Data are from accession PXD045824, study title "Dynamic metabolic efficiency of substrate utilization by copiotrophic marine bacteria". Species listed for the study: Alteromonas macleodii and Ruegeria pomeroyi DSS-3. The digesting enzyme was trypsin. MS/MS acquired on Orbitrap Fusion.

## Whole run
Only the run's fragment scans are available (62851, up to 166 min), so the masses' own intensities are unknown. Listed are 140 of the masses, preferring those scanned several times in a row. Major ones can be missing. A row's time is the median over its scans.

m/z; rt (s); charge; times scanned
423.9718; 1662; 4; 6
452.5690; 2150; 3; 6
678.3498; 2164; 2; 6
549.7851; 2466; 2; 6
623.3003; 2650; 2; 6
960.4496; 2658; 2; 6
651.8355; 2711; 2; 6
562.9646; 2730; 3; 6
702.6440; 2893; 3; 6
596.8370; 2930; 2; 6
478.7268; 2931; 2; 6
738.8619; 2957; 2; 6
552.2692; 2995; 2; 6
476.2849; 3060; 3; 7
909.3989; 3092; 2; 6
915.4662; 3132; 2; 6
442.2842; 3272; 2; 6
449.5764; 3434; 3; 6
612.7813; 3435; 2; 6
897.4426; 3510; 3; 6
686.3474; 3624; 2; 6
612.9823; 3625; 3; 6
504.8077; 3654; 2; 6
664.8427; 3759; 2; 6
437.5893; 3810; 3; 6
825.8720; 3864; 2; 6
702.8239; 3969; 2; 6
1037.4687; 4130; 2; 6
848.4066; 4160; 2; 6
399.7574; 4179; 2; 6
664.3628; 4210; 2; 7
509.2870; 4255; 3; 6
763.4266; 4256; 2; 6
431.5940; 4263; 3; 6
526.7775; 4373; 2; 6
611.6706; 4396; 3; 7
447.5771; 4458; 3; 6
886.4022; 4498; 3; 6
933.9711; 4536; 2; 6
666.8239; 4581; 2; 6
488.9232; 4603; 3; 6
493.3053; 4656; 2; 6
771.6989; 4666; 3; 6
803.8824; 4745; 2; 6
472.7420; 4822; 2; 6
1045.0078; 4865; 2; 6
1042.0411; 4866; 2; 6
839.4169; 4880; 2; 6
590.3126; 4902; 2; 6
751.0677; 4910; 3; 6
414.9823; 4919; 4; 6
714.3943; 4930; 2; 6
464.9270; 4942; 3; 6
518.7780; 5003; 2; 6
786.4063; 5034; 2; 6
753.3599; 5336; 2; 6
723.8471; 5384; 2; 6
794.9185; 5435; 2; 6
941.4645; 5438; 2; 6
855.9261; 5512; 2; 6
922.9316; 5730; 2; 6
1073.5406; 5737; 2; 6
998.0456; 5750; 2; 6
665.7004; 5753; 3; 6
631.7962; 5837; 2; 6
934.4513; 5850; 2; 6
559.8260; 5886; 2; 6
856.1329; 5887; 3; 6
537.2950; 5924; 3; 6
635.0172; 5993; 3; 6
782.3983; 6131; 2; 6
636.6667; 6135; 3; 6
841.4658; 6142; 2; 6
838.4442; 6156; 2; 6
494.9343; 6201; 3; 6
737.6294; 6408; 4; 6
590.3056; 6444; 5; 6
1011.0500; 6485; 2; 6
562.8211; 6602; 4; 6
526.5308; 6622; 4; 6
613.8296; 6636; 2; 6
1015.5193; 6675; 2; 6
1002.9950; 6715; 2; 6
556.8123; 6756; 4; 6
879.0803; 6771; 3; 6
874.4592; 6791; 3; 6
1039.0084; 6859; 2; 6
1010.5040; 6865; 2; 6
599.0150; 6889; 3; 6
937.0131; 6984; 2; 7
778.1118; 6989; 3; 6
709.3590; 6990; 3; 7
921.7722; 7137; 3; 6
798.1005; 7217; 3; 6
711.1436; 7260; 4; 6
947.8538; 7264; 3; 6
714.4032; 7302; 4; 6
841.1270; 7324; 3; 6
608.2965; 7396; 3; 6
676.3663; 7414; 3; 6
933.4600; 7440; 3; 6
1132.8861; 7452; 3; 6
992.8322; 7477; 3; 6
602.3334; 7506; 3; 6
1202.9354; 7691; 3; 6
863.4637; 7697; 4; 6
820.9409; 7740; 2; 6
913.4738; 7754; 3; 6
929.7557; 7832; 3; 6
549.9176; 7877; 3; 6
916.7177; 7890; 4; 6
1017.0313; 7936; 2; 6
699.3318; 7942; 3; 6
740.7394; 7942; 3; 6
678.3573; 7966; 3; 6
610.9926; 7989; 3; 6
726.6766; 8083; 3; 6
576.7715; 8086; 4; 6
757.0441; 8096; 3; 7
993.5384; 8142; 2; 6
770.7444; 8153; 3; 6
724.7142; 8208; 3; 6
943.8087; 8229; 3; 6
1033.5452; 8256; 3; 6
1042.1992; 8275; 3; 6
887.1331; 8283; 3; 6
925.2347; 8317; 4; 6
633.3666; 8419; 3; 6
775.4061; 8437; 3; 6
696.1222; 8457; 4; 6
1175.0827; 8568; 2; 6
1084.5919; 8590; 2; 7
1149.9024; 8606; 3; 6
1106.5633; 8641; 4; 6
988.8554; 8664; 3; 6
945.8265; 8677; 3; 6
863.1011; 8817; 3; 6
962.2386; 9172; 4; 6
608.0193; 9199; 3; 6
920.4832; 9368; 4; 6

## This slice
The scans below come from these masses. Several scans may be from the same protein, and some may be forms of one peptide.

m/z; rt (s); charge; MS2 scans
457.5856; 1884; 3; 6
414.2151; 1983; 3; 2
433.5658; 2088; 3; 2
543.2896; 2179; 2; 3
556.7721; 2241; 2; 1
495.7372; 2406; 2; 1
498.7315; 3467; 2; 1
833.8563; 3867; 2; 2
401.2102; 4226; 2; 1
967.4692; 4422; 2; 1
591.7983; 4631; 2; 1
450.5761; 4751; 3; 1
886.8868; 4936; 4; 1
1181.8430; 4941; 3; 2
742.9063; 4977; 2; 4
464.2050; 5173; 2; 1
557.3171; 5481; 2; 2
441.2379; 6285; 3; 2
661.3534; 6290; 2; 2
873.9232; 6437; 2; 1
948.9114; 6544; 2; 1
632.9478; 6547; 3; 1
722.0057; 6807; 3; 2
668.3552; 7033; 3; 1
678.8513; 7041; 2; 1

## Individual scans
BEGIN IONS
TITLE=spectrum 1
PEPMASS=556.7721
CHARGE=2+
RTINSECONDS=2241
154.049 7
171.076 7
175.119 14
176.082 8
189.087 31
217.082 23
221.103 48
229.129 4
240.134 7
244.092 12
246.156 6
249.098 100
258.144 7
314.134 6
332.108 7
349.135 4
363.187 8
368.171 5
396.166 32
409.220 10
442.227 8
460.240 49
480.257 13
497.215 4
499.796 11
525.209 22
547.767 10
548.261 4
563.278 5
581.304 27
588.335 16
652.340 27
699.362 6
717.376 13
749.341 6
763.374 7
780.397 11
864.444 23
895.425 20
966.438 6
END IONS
Rank 1: (-17.03)-QHFEKPSEK
Match confidence: 0.99
Competing matches: n/a
Interpreted peaks:
* 221.10 = a2+
* 249.10 = b2+
* 258.14 = y2-H2O+
* 314.13 = int(PSE)
* 363.19 = y3+
* 368.17 = a3+
* 396.17 = b3+
* 442.23 = y4-H2O+
* 460.24 = y4+
* 497.22 = a4+
* 525.21 = b4+
* 547.77 = precursor-H2O++
* 548.26 = precursor-NH3++
* 588.34 = y5+
* 699.36 = y6-H2O+
* 717.38 = y6+
* 864.44 = y7+
* 966.44 = b8+
Probably co-isolated: SEDQATAYAR (2+), giving y1+ 175.12, b2+ 217.08, y2+ 246.16, b3+ 332.11, y3+ 409.22, y4+ 480.26, y5+ 581.30, y6+ 652.34, y7+ 780.40, y8+ 895.43

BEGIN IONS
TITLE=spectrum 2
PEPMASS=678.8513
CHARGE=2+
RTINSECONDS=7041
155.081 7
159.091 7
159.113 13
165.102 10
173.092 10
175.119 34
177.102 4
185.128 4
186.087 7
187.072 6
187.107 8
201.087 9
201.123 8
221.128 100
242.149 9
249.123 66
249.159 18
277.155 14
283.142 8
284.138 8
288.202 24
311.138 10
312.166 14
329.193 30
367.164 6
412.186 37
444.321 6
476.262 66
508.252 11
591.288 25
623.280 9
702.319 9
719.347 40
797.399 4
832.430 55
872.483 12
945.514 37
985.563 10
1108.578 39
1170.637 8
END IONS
Rank 1: TFYLLQDFPGR
Match confidence: 0.99
Competing matches: n/a
Interpreted peaks:
* 155.08 = int(PG)
* 175.12 = y1+
* 221.13 = a2+
* 242.15 = int(LQ)
* 249.12 = b2+
* 249.16 = int(YL-CO)
* 277.16 = int(YL)
* 283.14 = int(FY-CO)
* 311.14 = int(FY)
* 312.17 = y3-NH3+
* 329.19 = y3+
* 412.19 = b3+
* 476.26 = y4+
* 591.29 = y5+
* 702.32 = y6-NH3+
* 719.35 = y6+
* 832.43 = y7+
* 945.51 = y8+
* 1108.58 = y9+

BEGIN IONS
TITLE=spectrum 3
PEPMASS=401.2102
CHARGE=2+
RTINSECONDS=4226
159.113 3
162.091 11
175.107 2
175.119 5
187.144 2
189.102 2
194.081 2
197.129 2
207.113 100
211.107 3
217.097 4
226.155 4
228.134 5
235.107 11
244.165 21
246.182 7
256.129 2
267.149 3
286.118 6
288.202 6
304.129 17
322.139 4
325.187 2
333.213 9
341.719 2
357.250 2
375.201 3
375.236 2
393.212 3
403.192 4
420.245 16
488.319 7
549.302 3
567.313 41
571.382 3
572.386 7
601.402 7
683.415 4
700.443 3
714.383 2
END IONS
Rank 1: SFFSSVK
Match confidence: 0.99
Competing matches: n/a
Interpreted peaks:
* 207.11 = a2+
* 217.10 = b2-H2O+
* 235.11 = b2+
* 246.18 = y2+
* 304.13 = int(FSS-H2O)
* 322.14 = int(FSS)
* 333.21 = y3+
* 420.25 = y4+
* 549.30 = y5-H2O+
* 567.31 = y5+
* 714.38 = y6+

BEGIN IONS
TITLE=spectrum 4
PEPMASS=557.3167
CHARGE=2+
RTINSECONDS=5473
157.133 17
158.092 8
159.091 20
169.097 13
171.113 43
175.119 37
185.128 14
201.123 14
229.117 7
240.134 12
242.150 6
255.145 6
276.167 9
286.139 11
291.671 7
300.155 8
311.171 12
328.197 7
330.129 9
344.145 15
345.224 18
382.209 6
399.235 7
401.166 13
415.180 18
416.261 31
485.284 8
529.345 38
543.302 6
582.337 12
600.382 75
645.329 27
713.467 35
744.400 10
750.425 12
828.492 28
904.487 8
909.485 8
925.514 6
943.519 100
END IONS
Rank 1: AVDDLALAGLR
Match confidence: 0.99
Competing matches: n/a
Interpreted peaks:
* 157.13 = int(LA-CO)
* 158.09 = y1-NH3+
* 171.11 = b2+
* 175.12 = y1+
* 185.13 = int(LA)
* 201.12 = int(DL-CO)
* 229.12 = int(DL)
* 242.15 = int(LAG)
* 286.14 = b3+
* 300.16 = int(DLA)
* 328.20 = y3-NH3+
* 330.13 = int(VDD)
* 344.15 = int(DDL)
* 345.22 = y3+
* 399.24 = y4-NH3+
* 401.17 = b4+
* 415.18 = int(DDLA)
* 416.26 = y4+
* 529.35 = y5+
* 600.38 = y6+
* 713.47 = y7+
* 828.49 = y8+
* 925.51 = y9-H2O+
* 943.52 = y9+

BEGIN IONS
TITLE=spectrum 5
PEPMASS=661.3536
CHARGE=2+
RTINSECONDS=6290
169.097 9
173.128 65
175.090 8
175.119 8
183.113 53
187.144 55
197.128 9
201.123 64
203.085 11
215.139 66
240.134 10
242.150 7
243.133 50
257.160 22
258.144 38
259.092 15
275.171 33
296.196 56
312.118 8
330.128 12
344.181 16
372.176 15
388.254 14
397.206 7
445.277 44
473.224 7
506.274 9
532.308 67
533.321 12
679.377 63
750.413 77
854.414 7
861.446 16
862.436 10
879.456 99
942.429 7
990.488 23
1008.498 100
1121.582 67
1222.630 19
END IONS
Rank 1: VTLEEAFSGLQK
Match confidence: 0.99
Competing matches: n/a
Interpreted peaks:
* 173.13 = a2+
* 183.11 = b2-H2O+
* 187.14 = int(TL-CO)
* 197.13 = int(TL-H2O)
* 201.12 = b2+
* 215.14 = int(TL)
* 242.15 = int(LQ)
* 243.13 = int(LE)
* 257.16 = y2-H2O+
* 258.14 = y2-NH3+
* 259.09 = int(EE)
* 275.17 = y2+
* 296.20 = b3-H2O+
* 312.12 = int(EEA-H2O)
* 330.13 = int(EEA)
* 344.18 = int(TLE)
* 372.18 = int(LEE)
* 388.25 = y3+
* 445.28 = y4+
* 473.22 = int(TLEE)
* 532.31 = y5+
* 679.38 = y6+
* 750.41 = y7+
* 861.45 = y8-H2O+
* 862.44 = y8-NH3+
* 879.46 = y8+
* 990.49 = y9-H2O+
* 1008.50 = y9+
* 1121.58 = y10+
* 1222.63 = y11+

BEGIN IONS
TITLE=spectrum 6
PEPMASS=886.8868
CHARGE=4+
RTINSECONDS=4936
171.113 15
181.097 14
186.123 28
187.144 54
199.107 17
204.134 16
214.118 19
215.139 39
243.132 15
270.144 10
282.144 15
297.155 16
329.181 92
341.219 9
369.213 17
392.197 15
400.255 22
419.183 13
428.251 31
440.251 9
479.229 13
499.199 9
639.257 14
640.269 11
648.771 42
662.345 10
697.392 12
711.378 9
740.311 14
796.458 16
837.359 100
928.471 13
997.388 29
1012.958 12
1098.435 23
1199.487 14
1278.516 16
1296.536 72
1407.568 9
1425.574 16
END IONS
Rank 1: TINVPTAVAC(+57.02)SSC(+57.02)EGTGAEGGVEPTTC(+57.02)PTC(+57.02)SGMGK selected as M+1
Match confidence: 0.90
Competing matches: n/a
Interpreted peaks:
* 171.11 = int(AV)
* 181.10 = int(PT-H2O)
* 186.12 = y2-H2O+
* 187.14 = a2+
* 199.11 = int(PT)
* 204.13 = y2+
* 214.12 = int(NV)
* 215.14 = b2+
* 270.14 = int(PTA)
* 329.18 = b3+
* 369.21 = int(VPTA)
* 392.20 = y4+
* 400.26 = a4+
* 419.18 = y8++
* 428.25 = b4+
* 440.25 = int(PTAVA)
* 479.23 = y5+
* 499.20 = y9++
* 639.26 = y6+
* 648.77 = y12++
* 697.39 = b7+
* 740.31 = y7+
* 796.46 = b8+
* 837.36 = y8+
* 997.39 = y9+
* 1098.44 = y10+
* 1199.49 = y11+
* 1278.52 = y12-H2O+
* 1296.54 = y12+
* 1407.57 = y13-H2O+
* 1425.57 = y13+

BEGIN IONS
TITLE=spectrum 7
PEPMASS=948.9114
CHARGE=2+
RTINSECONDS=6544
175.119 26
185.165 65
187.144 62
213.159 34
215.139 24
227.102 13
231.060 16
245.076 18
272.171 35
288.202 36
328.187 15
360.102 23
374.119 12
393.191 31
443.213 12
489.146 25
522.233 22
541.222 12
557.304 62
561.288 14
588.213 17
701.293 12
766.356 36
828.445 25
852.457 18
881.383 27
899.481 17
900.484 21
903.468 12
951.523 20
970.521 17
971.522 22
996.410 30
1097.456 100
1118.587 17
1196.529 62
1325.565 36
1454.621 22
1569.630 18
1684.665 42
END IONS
Rank 1: LVDDEEVTDDMLESMR
Match confidence: 0.99
Competing matches: n/a
Interpreted peaks:
* 175.12 = y1+
* 185.17 = a2+
* 213.16 = b2+
* 231.06 = int(DD)
* 245.08 = int(DE)
* 328.19 = b3+
* 360.10 = int(DDE)
* 374.12 = int(DEE)
* 393.19 = y3+
* 443.21 = b4+
* 489.15 = int(DDEE)
* 522.23 = y4+
* 701.29 = b6+
* 766.36 = y6+
* 881.38 = y7+
* 996.41 = y8+
* 1097.46 = y9+
* 1196.53 = y10+
* 1325.57 = y11+
* 1454.62 = y12+
* 1569.63 = y13+
* 1684.67 = y14+

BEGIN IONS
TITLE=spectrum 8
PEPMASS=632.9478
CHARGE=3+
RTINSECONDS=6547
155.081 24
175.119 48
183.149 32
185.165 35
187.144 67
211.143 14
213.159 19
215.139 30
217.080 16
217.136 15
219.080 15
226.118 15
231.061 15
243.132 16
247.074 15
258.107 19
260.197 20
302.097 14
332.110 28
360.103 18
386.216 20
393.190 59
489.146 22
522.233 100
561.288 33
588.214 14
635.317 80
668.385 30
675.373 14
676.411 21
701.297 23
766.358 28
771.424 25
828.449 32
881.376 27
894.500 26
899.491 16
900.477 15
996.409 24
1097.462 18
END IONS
Same neutral mass as scan 7, at another charge and at about the same time. The peaks in common include scan 7's b6+, y1+, y3+, y4+, y6+, y7+, y8+ and y9+.
Rank 1: LVDDEEVTDDMLESMR
Match confidence: 0.90
Competing matches: n/a
Interpreted peaks:
* 175.12 = y1+
* 185.17 = a2+
* 213.16 = b2+
* 215.14 = int(LE-CO)
* 217.08 = int(TD)
* 219.08 = int(SM)
* 231.06 = int(DD)
* 243.13 = int(LE)
* 247.07 = int(DM)
* 332.11 = int(TDD)
* 360.10 = int(DDE)
* 393.19 = y3+
* 489.15 = int(DDEE)
* 522.23 = y4+
* 635.32 = y5+
* 701.30 = b6+
* 766.36 = y6+
* 881.38 = y7+
* 996.41 = y8+
* 1097.46 = y9+

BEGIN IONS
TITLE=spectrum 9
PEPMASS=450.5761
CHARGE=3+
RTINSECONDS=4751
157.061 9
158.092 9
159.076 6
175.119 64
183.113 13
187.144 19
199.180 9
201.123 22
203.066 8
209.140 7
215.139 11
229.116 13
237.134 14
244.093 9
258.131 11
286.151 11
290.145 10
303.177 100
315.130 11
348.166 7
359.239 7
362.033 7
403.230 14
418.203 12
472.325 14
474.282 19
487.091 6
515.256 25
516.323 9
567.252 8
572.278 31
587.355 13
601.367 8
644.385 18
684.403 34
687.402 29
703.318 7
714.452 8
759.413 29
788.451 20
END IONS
Rank 1: SDQVHVPALLDR
Match confidence: 0.99
Competing matches: n/a
Interpreted peaks:
* 158.09 = y1-NH3+
* 175.12 = y1+
* 203.07 = b2+
* 290.15 = y2+
* 403.23 = y3+
* 567.25 = b5+
* 587.36 = y5+
* 684.40 = y6+

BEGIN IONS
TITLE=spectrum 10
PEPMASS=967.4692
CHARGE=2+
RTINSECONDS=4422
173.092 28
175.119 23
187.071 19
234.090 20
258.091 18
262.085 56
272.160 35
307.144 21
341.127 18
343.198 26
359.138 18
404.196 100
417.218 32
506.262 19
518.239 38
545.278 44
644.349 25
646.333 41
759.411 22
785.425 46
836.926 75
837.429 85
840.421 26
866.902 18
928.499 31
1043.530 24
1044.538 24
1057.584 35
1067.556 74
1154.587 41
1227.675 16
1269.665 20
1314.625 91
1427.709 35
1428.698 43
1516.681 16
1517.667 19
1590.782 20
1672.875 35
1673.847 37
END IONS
Rank 1: TC(+57.02)PTC(+57.02)SGLGQIIKNPC(+57.02)K
Match confidence: 0.99
Competing matches: n/a
Interpreted peaks:
* 234.09 = a2+
* 262.09 = b2+
* 307.14 = y2+
* 341.13 = b3-H2O+
* 359.14 = b3+
* 404.20 = y3+
* 518.24 = y4+
* 646.33 = y5+
* 759.41 = y6+
* 836.93 = y15++
* 837.43 = y15++ isotope
* 1057.58 = y9+
* 1227.68 = y11+
Probably co-isolated: TAVAYIC(+57.02)SPANPQGAVASR (2+), giving b2+ 173.09, y1+ 175.12, b3+ 272.16, b4+ 343.20, b5+ 506.26, y8+ 785.43, y11+ 1067.56, y12+ 1154.59, y13+ 1314.63, y14+ 1427.71

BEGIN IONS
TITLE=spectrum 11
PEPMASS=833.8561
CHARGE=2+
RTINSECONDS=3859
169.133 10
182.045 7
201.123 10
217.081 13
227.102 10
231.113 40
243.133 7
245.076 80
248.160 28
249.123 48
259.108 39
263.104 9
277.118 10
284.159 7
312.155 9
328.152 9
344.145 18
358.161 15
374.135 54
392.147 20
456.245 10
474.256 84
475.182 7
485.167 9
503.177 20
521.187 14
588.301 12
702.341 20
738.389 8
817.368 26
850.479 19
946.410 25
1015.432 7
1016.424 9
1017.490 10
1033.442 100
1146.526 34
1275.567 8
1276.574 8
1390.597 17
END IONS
Rank 1: EFDELSEDNNPETK
Match confidence: 0.99
Competing matches: n/a
Interpreted peaks:
* 201.12 = int(LS)
* 217.08 = int(SE)
* 227.10 = int(PE)
* 243.13 = int(EL)
* 245.08 = int(DE)
* 248.16 = y2+
* 249.12 = a2+
* 259.11 = b2-H2O+
* 263.10 = int(FD)
* 277.12 = b2+
* 328.15 = int(PET)
* 358.16 = int(DEL)
* 374.14 = b3-H2O+
* 392.15 = b3+
* 456.25 = y4-H2O+
* 474.26 = y4+
* 503.18 = b4-H2O+
* 521.19 = b4+
* 588.30 = y5+
* 702.34 = y6+
* 817.37 = y7+
* 946.41 = y8+
* 1015.43 = y9-H2O+
* 1016.42 = y9-NH3+
* 1033.44 = y9+
* 1146.53 = y10+
* 1275.57 = y11+
* 1276.57 = y11+ isotope
* 1390.60 = y12+

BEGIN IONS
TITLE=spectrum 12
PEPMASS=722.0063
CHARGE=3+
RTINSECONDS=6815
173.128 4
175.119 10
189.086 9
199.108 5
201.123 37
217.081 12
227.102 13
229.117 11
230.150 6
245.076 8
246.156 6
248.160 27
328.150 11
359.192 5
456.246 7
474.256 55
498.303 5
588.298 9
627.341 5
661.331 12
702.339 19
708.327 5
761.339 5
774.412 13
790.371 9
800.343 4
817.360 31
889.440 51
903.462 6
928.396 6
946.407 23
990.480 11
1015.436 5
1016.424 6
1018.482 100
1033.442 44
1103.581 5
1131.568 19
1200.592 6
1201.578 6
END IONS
Relative to scan 11, this peptide measures about 497.30 Da heavier. Recurring here: scan 11's y2+, y4+, y5+, y6+, y7+, y8+ and y9+. Moved by the same mass: scan 11's b2+ to 774.41 (b6+ here), b3+ to 889.44 (b7+ here), b4+ to 1018.48 (b8+ here).
Rank 1: DLLREFDELSEDNNPETK
Match confidence: 0.99
Competing matches: n/a
Interpreted peaks:
* 189.09 = int(SE-CO)
* 199.11 = int(PE-CO)
* 201.12 = a2+
* 217.08 = int(SE)
* 227.10 = int(PE)
* 229.12 = b2+
* 230.15 = y2-H2O+
* 245.08 = int(DE)
* 248.16 = y2+
* 328.15 = int(PET)
* 359.19 = y3-H2O+
* 456.25 = y4-H2O+
* 474.26 = y4+
* 498.30 = b4+
* 588.30 = y5+
* 627.34 = b5+
* 702.34 = y6+
* 774.41 = b6+
* 800.34 = y7-NH3+
* 817.36 = y7+
* 889.44 = b7+
* 928.40 = y8-H2O+
* 946.41 = y8+
* 1015.44 = y9-H2O+
* 1016.42 = y9-NH3+
* 1018.48 = b8+
* 1033.44 = y9+
* 1131.57 = b9+
* 1200.59 = b10-H2O+
* 1201.58 = b10-NH3+

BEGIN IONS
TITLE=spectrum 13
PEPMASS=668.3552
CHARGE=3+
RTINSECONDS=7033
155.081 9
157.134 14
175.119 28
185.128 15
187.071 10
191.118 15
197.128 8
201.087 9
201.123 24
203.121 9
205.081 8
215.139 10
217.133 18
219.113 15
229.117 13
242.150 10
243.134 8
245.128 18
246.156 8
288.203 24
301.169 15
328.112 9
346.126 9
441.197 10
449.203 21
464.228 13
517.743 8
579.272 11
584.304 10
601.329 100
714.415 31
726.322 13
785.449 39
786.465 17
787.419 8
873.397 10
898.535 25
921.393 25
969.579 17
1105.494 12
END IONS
Rank 1: FASGETEAQLALALPSELR
Match confidence: 0.99
Competing matches: n/a
Interpreted peaks:
* 157.13 = int(LA-CO)
* 175.12 = y1+
* 185.13 = int(LA)
* 187.07 = int(GE)
* 191.12 = a2+
* 201.09 = int(EA)
* 215.14 = int(EL-CO)
* 219.11 = b2+
* 242.15 = int(QL)
* 243.13 = int(EL)
* 288.20 = y2+
* 301.17 = y5++
* 584.30 = y5-NH3+
* 601.33 = y5+
* 714.42 = y6+
* 785.45 = y7+
* 898.54 = y8+
* 921.39 = b9+
* 969.58 = y9+

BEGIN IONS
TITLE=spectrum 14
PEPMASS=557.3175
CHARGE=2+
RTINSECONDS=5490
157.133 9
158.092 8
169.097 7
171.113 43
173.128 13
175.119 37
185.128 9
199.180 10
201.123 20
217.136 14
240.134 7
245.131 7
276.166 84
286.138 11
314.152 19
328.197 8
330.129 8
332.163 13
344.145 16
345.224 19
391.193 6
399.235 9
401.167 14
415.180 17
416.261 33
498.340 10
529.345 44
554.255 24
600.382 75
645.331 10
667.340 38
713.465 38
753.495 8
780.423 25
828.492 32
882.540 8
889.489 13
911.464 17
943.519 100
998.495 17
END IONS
Same precursor as scan 4 and at about the same time. Recurring here: that scan's y1+, y3+, y4+, y5+, y6+, y7+, y8+ and y9+.
Rank 1: AVDDLALAGLR
Match confidence: 0.99
Competing matches: n/a
Interpreted peaks:
* 157.13 = int(LA-CO)
* 158.09 = y1-NH3+
* 171.11 = b2+
* 175.12 = y1+
* 185.13 = int(LA)
* 286.14 = b3+
* 328.20 = y3-NH3+
* 330.13 = int(VDD)
* 344.15 = int(DDL)
* 345.22 = y3+
* 399.24 = y4-NH3+
* 401.17 = b4+
* 415.18 = int(DDLA)
* 416.26 = y4+
* 529.35 = y5+
* 600.38 = y6+
* 713.47 = y7+
* 828.49 = y8+
* 943.52 = y9+
Probably co-isolated: LSMLLYDTR (2+), giving b2+ 201.12, y2+ 276.17, b3+ 332.16, y3+ 391.19, y4+ 554.26, y5+ 667.34, y6+ 780.42, y7+ 911.46, y8+ 998.50

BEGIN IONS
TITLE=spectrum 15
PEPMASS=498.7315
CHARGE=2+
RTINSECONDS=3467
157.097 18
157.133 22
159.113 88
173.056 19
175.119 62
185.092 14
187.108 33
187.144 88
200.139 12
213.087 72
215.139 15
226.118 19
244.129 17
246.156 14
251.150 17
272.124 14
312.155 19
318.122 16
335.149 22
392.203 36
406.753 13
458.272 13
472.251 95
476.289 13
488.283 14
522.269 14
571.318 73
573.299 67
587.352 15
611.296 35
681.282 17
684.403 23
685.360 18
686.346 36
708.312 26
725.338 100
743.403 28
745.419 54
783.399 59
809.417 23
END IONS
Rank 1: DGVNLYC(+57.02)R
Match confidence: 0.99
Competing matches: n/a
Interpreted peaks:
* 173.06 = b2+
* 175.12 = y1+
* 244.13 = a3+
* 272.12 = b3+
* 318.12 = y2-NH3+
* 335.15 = y2+
* 611.30 = y4+
* 708.31 = y5-NH3+
* 725.34 = y5+

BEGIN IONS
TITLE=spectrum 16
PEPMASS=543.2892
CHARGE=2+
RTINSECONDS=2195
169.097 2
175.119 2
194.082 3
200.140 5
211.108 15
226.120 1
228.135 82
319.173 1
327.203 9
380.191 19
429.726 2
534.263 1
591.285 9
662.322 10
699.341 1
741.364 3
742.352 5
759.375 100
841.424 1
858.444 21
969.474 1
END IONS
Rank 1: VQVPAGSQSGR
Match confidence: 0.99
Competing matches: n/a
Interpreted peaks:
* 169.10 = int(PA)
* 175.12 = y1+
* 200.14 = a2+
* 211.11 = b2-NH3+
* 226.12 = int(PAG)
* 228.14 = b2+
* 319.17 = y3+
* 327.20 = b3+
* 380.19 = y8++
* 429.73 = y9++
* 534.26 = y5+
* 591.29 = y6+
* 662.32 = y7+
* 741.36 = y8-H2O+
* 742.35 = y8-NH3+
* 759.38 = y8+
* 841.42 = y9-NH3+
* 858.44 = y9+
* 969.47 = y10-NH3+

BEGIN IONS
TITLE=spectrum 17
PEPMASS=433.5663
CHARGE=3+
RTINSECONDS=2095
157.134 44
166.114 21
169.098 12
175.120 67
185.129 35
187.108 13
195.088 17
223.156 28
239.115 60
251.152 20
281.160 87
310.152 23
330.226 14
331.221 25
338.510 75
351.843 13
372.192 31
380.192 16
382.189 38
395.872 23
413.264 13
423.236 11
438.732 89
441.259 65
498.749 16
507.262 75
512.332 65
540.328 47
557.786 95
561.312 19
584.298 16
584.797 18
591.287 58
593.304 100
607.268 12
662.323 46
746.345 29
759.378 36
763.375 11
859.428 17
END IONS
Rank 1: IATHISDTERR
Match confidence: 0.90
Competing matches: n/a
Interpreted peaks:
* 157.13 = a2+
* 166.11 = y2++
* 175.12 = y1+
* 185.13 = b2+
* 223.16 = int(HI-CO)
* 239.12 = int(TH)
* 251.15 = int(HI)
* 281.16 = y4++
* 310.15 = int(ATH)
* 331.22 = y2+
* 338.51 = y8+++
* 372.19 = y9+++
* 382.19 = y6++
* 395.87 = y10+++
* 423.24 = b4+
* 438.73 = y7++
* 498.75 = y8-NH3++
* 507.26 = y8++
* 557.79 = y9++
* 561.31 = y4+
* 584.30 = y10-H2O++
* 584.80 = y10-H2O++ isotope
* 593.30 = y10++
* 746.35 = y6-NH3+
* 763.38 = y6+
* 859.43 = y7-NH3+

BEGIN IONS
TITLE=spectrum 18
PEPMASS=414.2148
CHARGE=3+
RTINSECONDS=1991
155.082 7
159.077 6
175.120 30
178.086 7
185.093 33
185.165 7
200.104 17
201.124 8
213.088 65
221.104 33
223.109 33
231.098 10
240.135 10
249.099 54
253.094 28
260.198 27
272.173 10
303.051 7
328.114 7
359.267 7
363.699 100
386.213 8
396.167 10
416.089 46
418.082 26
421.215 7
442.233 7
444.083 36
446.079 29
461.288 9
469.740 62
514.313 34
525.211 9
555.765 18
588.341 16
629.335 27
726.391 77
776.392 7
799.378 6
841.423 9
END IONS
Relative to scan 1, this peptide measures about 128.09 Da heavier. The peaks in common include that scan's b2+, b3+ and b4+. Shifted by that mass: that scan's y4+ to 588.34 (y5+ here).
Rank 1: (-17.03)-QHFEKPSEKK
Match confidence: 0.90
Competing matches: n/a
Interpreted peaks:
* 221.10 = a2+
* 249.10 = b2+
* 396.17 = b3+
* 525.21 = b4+
* 588.34 = y5+
Probably co-isolated: MGDPDPDKNPR (3+), giving y1+ 175.12, y2+ 272.17, y3+ 386.21, y4+ 514.31, y5+ 629.34, y6+ 726.39

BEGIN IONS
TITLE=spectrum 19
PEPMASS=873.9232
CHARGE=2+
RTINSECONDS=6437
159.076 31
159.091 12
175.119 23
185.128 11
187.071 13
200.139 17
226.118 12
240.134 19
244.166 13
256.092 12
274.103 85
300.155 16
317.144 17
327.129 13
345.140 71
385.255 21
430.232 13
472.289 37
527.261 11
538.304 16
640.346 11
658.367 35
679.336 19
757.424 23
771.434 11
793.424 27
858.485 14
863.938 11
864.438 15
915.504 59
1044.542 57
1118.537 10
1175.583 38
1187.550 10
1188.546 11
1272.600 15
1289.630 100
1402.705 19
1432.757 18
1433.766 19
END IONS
Rank 1: SADAINMEGTVWSPLR
Match confidence: 0.99
Competing matches: n/a
Interpreted peaks:
* 159.08 = b2+
* 159.09 = immonium W
* 175.12 = y1+
* 185.13 = int(AI)
* 187.07 = int(AD)
* 256.09 = b3-H2O+
* 274.10 = b3+
* 300.16 = int(DAI)
* 317.14 = a4+
* 327.13 = b4-H2O+
* 345.14 = b4+
* 385.26 = y3+
* 472.29 = y4+
* 658.37 = y5+
* 858.49 = y7+
* 915.50 = y8+
* 1044.54 = y9+
* 1175.58 = y10+
* 1272.60 = y11-NH3+
* 1289.63 = y11+
* 1402.71 = y12+

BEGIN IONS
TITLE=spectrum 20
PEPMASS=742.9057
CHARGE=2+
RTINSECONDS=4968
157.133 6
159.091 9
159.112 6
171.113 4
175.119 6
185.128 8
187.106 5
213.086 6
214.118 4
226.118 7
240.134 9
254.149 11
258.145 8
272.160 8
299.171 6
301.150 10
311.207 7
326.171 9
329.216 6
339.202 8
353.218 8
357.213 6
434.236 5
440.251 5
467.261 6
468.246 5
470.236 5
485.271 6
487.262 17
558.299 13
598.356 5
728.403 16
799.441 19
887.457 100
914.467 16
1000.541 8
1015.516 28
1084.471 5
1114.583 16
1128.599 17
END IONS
Rank 1: ALSVNIPAGVETGTR
Match confidence: 0.99
Competing matches: n/a
Interpreted peaks:
* 157.13 = a2+
* 159.11 = int(SV-CO)
* 175.12 = y1+
* 185.13 = b2+
* 187.11 = int(SV)
* 214.12 = int(VN)
* 226.12 = int(PAG)
* 254.15 = b3-H2O+
* 272.16 = b3+
* 301.15 = int(SVN)
* 339.20 = int(IPAG)
* 353.22 = b4-H2O+
* 434.24 = y4+
* 467.26 = b5-H2O+
* 468.25 = b5-NH3+
* 485.27 = b5+
* 598.36 = b6+
* 887.46 = y9+
* 1000.54 = y10+
* 1114.58 = y11+
Probably co-isolated: LGSVLTDAGLAPQSR (2+), giving b2+ 171.11, b3+ 258.15, b4+ 357.21, y4+ 487.26, y5+ 558.30, y7+ 728.40, y8+ 799.44, y9+ 914.47, y10+ 1015.52, y11+ 1128.60

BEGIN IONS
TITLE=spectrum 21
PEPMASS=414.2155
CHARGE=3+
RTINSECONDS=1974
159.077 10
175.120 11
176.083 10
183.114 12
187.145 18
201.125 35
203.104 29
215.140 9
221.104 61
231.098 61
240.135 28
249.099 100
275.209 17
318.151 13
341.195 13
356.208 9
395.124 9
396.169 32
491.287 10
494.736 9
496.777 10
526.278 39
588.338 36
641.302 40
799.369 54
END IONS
Same precursor as scan 18 and at about the same time. Shared peaks include scan 18's b2+, b3+ and y5+.
Rank 1: (-17.03)-QHFEKPSEKK
Match confidence: 0.99
Competing matches: n/a
Interpreted peaks:
* 221.10 = a2+
* 249.10 = b2+
* 275.21 = y2+
* 318.15 = b5-H2O++
* 396.17 = b3+
* 491.29 = y4+
* 496.78 = y8++
* 588.34 = y5+
Probably co-isolated: ITEVSADGGAHGK (3+), giving b2+ 215.14, y3+ 341.20, y6+ 526.28, y7+ 641.30, y9+ 799.37

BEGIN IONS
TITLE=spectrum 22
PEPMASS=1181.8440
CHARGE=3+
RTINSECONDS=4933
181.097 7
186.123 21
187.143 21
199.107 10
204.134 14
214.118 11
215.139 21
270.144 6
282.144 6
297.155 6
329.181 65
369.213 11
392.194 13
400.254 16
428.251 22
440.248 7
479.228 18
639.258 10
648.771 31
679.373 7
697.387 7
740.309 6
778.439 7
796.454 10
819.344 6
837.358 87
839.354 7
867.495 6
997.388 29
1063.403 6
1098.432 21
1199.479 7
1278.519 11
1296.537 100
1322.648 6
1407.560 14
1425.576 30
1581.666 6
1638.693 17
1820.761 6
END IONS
Rank 1: TINVPTAVAC(+57.02)SSC(+57.02)EGTGAEGGVEPTTC(+57.02)PTC(+57.02)SGMGK
Match confidence: 0.99
Competing matches: n/a
Interpreted peaks:
* 181.10 = int(PT-H2O)
* 186.12 = y2-H2O+
* 187.14 = a2+
* 199.11 = int(PT)
* 204.13 = y2+
* 214.12 = int(NV)
* 215.14 = b2+
* 270.14 = int(PTA)
* 329.18 = b3+
* 369.21 = int(VPTA)
* 392.19 = y4+
* 400.25 = a4+
* 428.25 = b4+
* 440.25 = int(PTAVA)
* 479.23 = y5+
* 639.26 = y6+
* 648.77 = y12++
* 679.37 = b7-H2O+
* 697.39 = b7+
* 740.31 = y7+
* 778.44 = b8-H2O+
* 796.45 = b8+
* 819.34 = y8-H2O+
* 837.36 = y8+
* 867.50 = b9+
* 997.39 = y9+
* 1098.43 = y10+
* 1199.48 = y11+
* 1278.52 = y12-H2O+
* 1296.54 = y12+
* 1407.56 = y13-H2O+
* 1425.58 = y13+
* 1581.67 = y15+
* 1638.69 = y16+
* 1820.76 = y18-H2O+

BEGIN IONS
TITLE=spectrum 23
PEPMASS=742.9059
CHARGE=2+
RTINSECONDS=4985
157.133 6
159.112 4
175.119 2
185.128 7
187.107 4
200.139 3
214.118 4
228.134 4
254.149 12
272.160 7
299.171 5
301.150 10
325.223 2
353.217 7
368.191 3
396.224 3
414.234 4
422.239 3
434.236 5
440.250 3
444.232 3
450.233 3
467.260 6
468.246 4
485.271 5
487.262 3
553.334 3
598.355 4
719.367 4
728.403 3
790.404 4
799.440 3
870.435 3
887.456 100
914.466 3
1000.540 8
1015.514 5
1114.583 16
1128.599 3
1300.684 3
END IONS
The same precursor as scan 20 and at about the same time. Shared peaks include scan 20's b3+, b5+, b6+, y1+, y4+, y9+, y10+ and y11+.
Rank 1: ALSVNIPAGVETGTR
Match confidence: 0.99
Competing matches: n/a
Interpreted peaks:
* 157.13 = a2+
* 159.11 = int(SV-CO)
* 175.12 = y1+
* 185.13 = b2+
* 187.11 = int(SV)
* 200.14 = int(NI-CO)
* 214.12 = int(VN)
* 228.13 = int(NI)
* 254.15 = b3-H2O+
* 272.16 = b3+
* 301.15 = int(SVN)
* 353.22 = b4-H2O+
* 396.22 = int(NIPA)
* 414.23 = int(LSVN)
* 434.24 = y4+
* 444.23 = y9++
* 467.26 = b5-H2O+
* 468.25 = b5-NH3+
* 485.27 = b5+
* 598.36 = b6+
* 719.37 = y7+
* 790.40 = y8+
* 870.44 = y9-NH3+
* 887.46 = y9+
* 1000.54 = y10+
* 1114.58 = y11+
* 1300.68 = y13+
Probably co-isolated: LGSVLTDAGLAPQSR (2+), giving y4+ 487.26, y7+ 728.40, y8+ 799.44, y9+ 914.47, y10+ 1015.51, y11+ 1128.60

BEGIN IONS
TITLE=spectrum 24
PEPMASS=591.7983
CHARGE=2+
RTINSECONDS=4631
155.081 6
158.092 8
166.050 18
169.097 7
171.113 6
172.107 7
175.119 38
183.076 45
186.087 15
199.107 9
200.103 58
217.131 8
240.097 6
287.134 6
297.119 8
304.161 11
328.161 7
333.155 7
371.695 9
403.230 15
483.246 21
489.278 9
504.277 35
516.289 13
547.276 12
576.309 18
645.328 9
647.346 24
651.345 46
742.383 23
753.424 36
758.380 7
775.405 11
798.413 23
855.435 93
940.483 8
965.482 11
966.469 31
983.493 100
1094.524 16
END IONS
Rank 1: AQQGFFTVER
Match confidence: 0.99
Competing matches: n/a
Interpreted peaks:
* 158.09 = y1-NH3+
* 172.11 = a2+
* 175.12 = y1+
* 183.08 = b2-NH3+
* 186.09 = int(QG)
* 200.10 = b2+
* 287.13 = y2-NH3+
* 304.16 = y2+
* 328.16 = b3+
* 333.16 = int(QGF)
* 403.23 = y3+
* 483.25 = y8-H2O++
* 504.28 = y4+
* 547.28 = y9-H2O++
* 651.35 = y5+
* 798.41 = y6+
* 855.44 = y7+
* 965.48 = y8-H2O+
* 966.47 = y8-NH3+
* 983.49 = y8+
* 1094.52 = y9-NH3+
Probably co-isolated: ILRPASDPFQASGGLSR (3+), giving y5+ 489.28, y6+ 576.31, y7+ 647.35, b7+ 753.42, y8+ 775.41

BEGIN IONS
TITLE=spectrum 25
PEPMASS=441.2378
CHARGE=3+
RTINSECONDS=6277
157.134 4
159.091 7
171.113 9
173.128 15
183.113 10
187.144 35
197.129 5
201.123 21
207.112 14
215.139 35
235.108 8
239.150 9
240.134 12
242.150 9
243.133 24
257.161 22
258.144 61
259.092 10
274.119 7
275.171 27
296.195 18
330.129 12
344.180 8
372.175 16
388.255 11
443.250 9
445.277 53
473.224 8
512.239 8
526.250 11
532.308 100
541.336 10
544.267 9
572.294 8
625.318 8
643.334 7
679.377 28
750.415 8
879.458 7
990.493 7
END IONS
Same neutral mass as scan 5, at another charge and at about the same time. Shared peaks include scan 5's b2+, y2+, y3+, y4+, y5+, y6+, y7+ and y8+.
Rank 1: VTLEEAFSGLQK
Match confidence: 0.99
Competing matches: n/a
Interpreted peaks:
* 171.11 = int(GL)
* 173.13 = a2+
* 183.11 = b2-H2O+
* 187.14 = int(TL-CO)
* 197.13 = int(TL-H2O)
* 201.12 = b2+
* 207.11 = int(FS-CO)
* 215.14 = int(TL)
* 235.11 = int(FS)
* 242.15 = int(LQ)
* 243.13 = int(LE)
* 257.16 = y2-H2O+
* 258.14 = y2-NH3+
* 259.09 = int(EE)
* 275.17 = y2+
* 296.20 = b3-H2O+
* 330.13 = int(EEA)
* 344.18 = int(TLE)
* 372.18 = int(LEE)
* 388.26 = y3+
* 443.25 = b4+
* 445.28 = y4+
* 473.22 = int(TLEE)
* 532.31 = y5+
* 572.29 = b5+
* 625.32 = b6-H2O+
* 643.33 = b6+
* 679.38 = y6+
* 750.42 = y7+
* 879.46 = y8+
* 990.49 = y9-H2O+

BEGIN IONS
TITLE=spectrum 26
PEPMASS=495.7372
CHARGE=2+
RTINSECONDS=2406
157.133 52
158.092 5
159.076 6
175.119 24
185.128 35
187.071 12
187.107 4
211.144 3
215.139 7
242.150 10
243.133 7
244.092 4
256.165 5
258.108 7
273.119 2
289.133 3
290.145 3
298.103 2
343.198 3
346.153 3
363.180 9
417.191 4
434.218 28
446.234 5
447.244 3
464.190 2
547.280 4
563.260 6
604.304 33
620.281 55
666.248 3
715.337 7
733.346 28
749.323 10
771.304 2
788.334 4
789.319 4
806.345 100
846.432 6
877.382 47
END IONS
Rank 1: LAGEGEAGMR
Match confidence: 0.99
Competing matches: n/a
Interpreted peaks:
* 157.13 = a2+
* 158.09 = y1-NH3+
* 159.08 = int(GE-CO)
* 175.12 = y1+
* 185.13 = b2+
* 187.07 = int(GE)
* 242.15 = b3+
* 244.09 = int(GEG)
* 258.11 = int(AGE)
* 289.13 = y2-NH3+
* 346.15 = y3-NH3+
* 363.18 = y3+
* 417.19 = y4-NH3+
* 434.22 = y4+
* 563.26 = y5+
* 620.28 = y6+
* 749.32 = y7+
* 788.33 = y8-H2O+
* 789.32 = y8-NH3+
* 806.35 = y8+
* 877.38 = y9+
Probably co-isolated: AAIEGTGVDR (2+), giving b3+ 256.17, y2+ 290.15, y4+ 446.23, y5+ 547.28, y6+ 604.30, y7+ 733.35, y8+ 846.43

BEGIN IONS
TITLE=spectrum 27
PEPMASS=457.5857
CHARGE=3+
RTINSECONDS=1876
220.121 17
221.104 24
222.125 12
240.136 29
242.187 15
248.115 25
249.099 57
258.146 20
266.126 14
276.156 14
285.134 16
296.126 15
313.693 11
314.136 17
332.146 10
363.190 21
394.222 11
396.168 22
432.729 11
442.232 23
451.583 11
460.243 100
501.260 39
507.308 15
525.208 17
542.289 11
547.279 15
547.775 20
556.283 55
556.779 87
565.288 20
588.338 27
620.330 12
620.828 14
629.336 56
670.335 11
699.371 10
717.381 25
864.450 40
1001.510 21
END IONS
Compared with scan 1, this peptide measures about 258.21 Da heavier. The peaks in common include that scan's y3+, y4+, y5+, y6+ and y7+. Moved by the same mass: scan 1's b2+ to 507.31 (b4+ here).
Rank 1: LKQHFEKPSEK
Match confidence: 0.99
Competing matches: n/a
Interpreted peaks:
* 242.19 = b2+
* 258.15 = y2-H2O+
* 266.13 = int(QH)
* 276.16 = y2+
* 285.13 = int(HF)
* 296.13 = int(PSE-H2O)
* 314.14 = int(PSE)
* 363.19 = y3+
* 394.22 = int(KQH)
* 432.73 = y7++
* 442.23 = y4-H2O+
* 451.58 = precursor-H2O+++
* 460.24 = y4+
* 501.26 = y8++
* 507.31 = b4+
* 556.28 = y9-H2O++
* 556.78 = y9-NH3++
* 565.29 = y9++
* 588.34 = y5+
* 620.33 = y10-H2O++
* 620.83 = y10-NH3++
* 629.34 = y10++
* 699.37 = y6-H2O+
* 717.38 = y6+
* 864.45 = y7+
* 1001.51 = y8+

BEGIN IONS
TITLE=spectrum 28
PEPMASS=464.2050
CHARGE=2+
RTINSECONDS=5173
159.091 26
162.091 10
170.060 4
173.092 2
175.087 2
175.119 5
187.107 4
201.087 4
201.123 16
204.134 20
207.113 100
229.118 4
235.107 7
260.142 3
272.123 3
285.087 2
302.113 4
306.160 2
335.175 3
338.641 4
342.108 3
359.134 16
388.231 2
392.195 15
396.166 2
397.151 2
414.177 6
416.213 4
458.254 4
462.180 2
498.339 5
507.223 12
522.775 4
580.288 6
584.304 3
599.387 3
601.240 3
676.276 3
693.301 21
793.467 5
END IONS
Rank 1: SFWDGMKG
Match confidence: 0.99
Competing matches: n/a
Interpreted peaks:
* 159.09 = immonium W
* 187.11 = y2-NH3+
* 204.13 = y2+
* 207.11 = a2+
* 235.11 = b2+
* 260.14 = int(MK)
* 302.11 = int(WD)
* 335.18 = y3+
* 338.64 = y6-NH3++
* 359.13 = int(WDG)
* 392.20 = y4+
* 507.22 = y5+
* 676.28 = y6-NH3+
* 693.30 = y6+

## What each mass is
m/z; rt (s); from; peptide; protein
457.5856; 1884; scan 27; LKQHFEKPSEK; rpsU
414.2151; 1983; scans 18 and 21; (-17.03)-QHFEKPSEKK; rpsU
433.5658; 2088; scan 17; IATHISDTERR; rnr
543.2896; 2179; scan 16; VQVPAGSQSGR; dnaJ
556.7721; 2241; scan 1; (-17.03)-QHFEKPSEK; rpsU
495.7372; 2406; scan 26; LAGEGEAGMR; dnaJ
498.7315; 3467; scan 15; DGVNLYC(+57.02)R; dnaJ
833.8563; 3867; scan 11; EFDELSEDNNPETK; dnaJ
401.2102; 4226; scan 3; SFFSSVK; dnaJ
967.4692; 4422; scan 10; TC(+57.02)PTC(+57.02)SGLGQIIKNPC(+57.02)K; dnaJ
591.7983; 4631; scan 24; AQQGFFTVER; dnaJ
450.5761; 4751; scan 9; SDQVHVPALLDR; N-terminal double-transmembrane domain protein (Q5LWT0)
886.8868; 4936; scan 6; TINVPTAVAC(+57.02)SSC(+57.02)EGTGAEGGVEPTTC(+57.02)PTC(+57.02)SGMGK selected as M+1; dnaJ
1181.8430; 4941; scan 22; TINVPTAVAC(+57.02)SSC(+57.02)EGTGAEGGVEPTTC(+57.02)PTC(+57.02)SGMGK; dnaJ
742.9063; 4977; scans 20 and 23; ALSVNIPAGVETGTR; dnaJ
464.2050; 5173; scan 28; SFWDGMKG; dnaJ
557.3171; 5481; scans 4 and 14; AVDDLALAGLR; N-terminal double-transmembrane domain protein (Q5LWT0)
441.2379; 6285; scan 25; VTLEEAFSGLQK; dnaJ
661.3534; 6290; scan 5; VTLEEAFSGLQK; dnaJ
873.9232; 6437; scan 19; SADAINMEGTVWSPLR; N-terminal double-transmembrane domain protein (Q5LWT0)
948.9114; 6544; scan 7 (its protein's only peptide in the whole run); LVDDEEVTDDMLESMR; Transcriptional regulator, putative (Q5LVT1) (rests on one peptide)
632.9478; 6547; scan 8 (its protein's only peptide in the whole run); LVDDEEVTDDMLESMR; Transcriptional regulator, putative (Q5LVT1) (rests on one peptide)
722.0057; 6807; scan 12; DLLREFDELSEDNNPETK; dnaJ
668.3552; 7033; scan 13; FASGETEAQLALALPSELR; N-terminal double-transmembrane domain protein (Q5LWT0)
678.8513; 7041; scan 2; TFYLLQDFPGR; N-terminal double-transmembrane domain protein (Q5LWT0)

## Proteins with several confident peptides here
- Scans 1, 18, 21 and 27: 3 peptides of Small ribosomal subunit protein bS21 (rpsU, Q5LX29). These scans cover residues 32-43 of its 68 residues.
- Scans 2, 4, 9, 13, 14 and 19: 5 peptides of N-terminal double-transmembrane domain protein (SPO0137, Q5LWT0). These scans cover residues 269-287, 526-541, 691-701, 809-819 and 906-917 of its 920 residues.
- Scans 3, 5, 6, 10, 11, 12, 15, 16, 20, 22, 23, 24, 25, 26 and 28: 12 peptides of Chaperone protein DnaJ (dnaJ, Q5LWJ5). These scans cover residues 132-178, 181-207, 220-234, 237-246, 268-275, 301-311 and 349-381 of its 381 residues.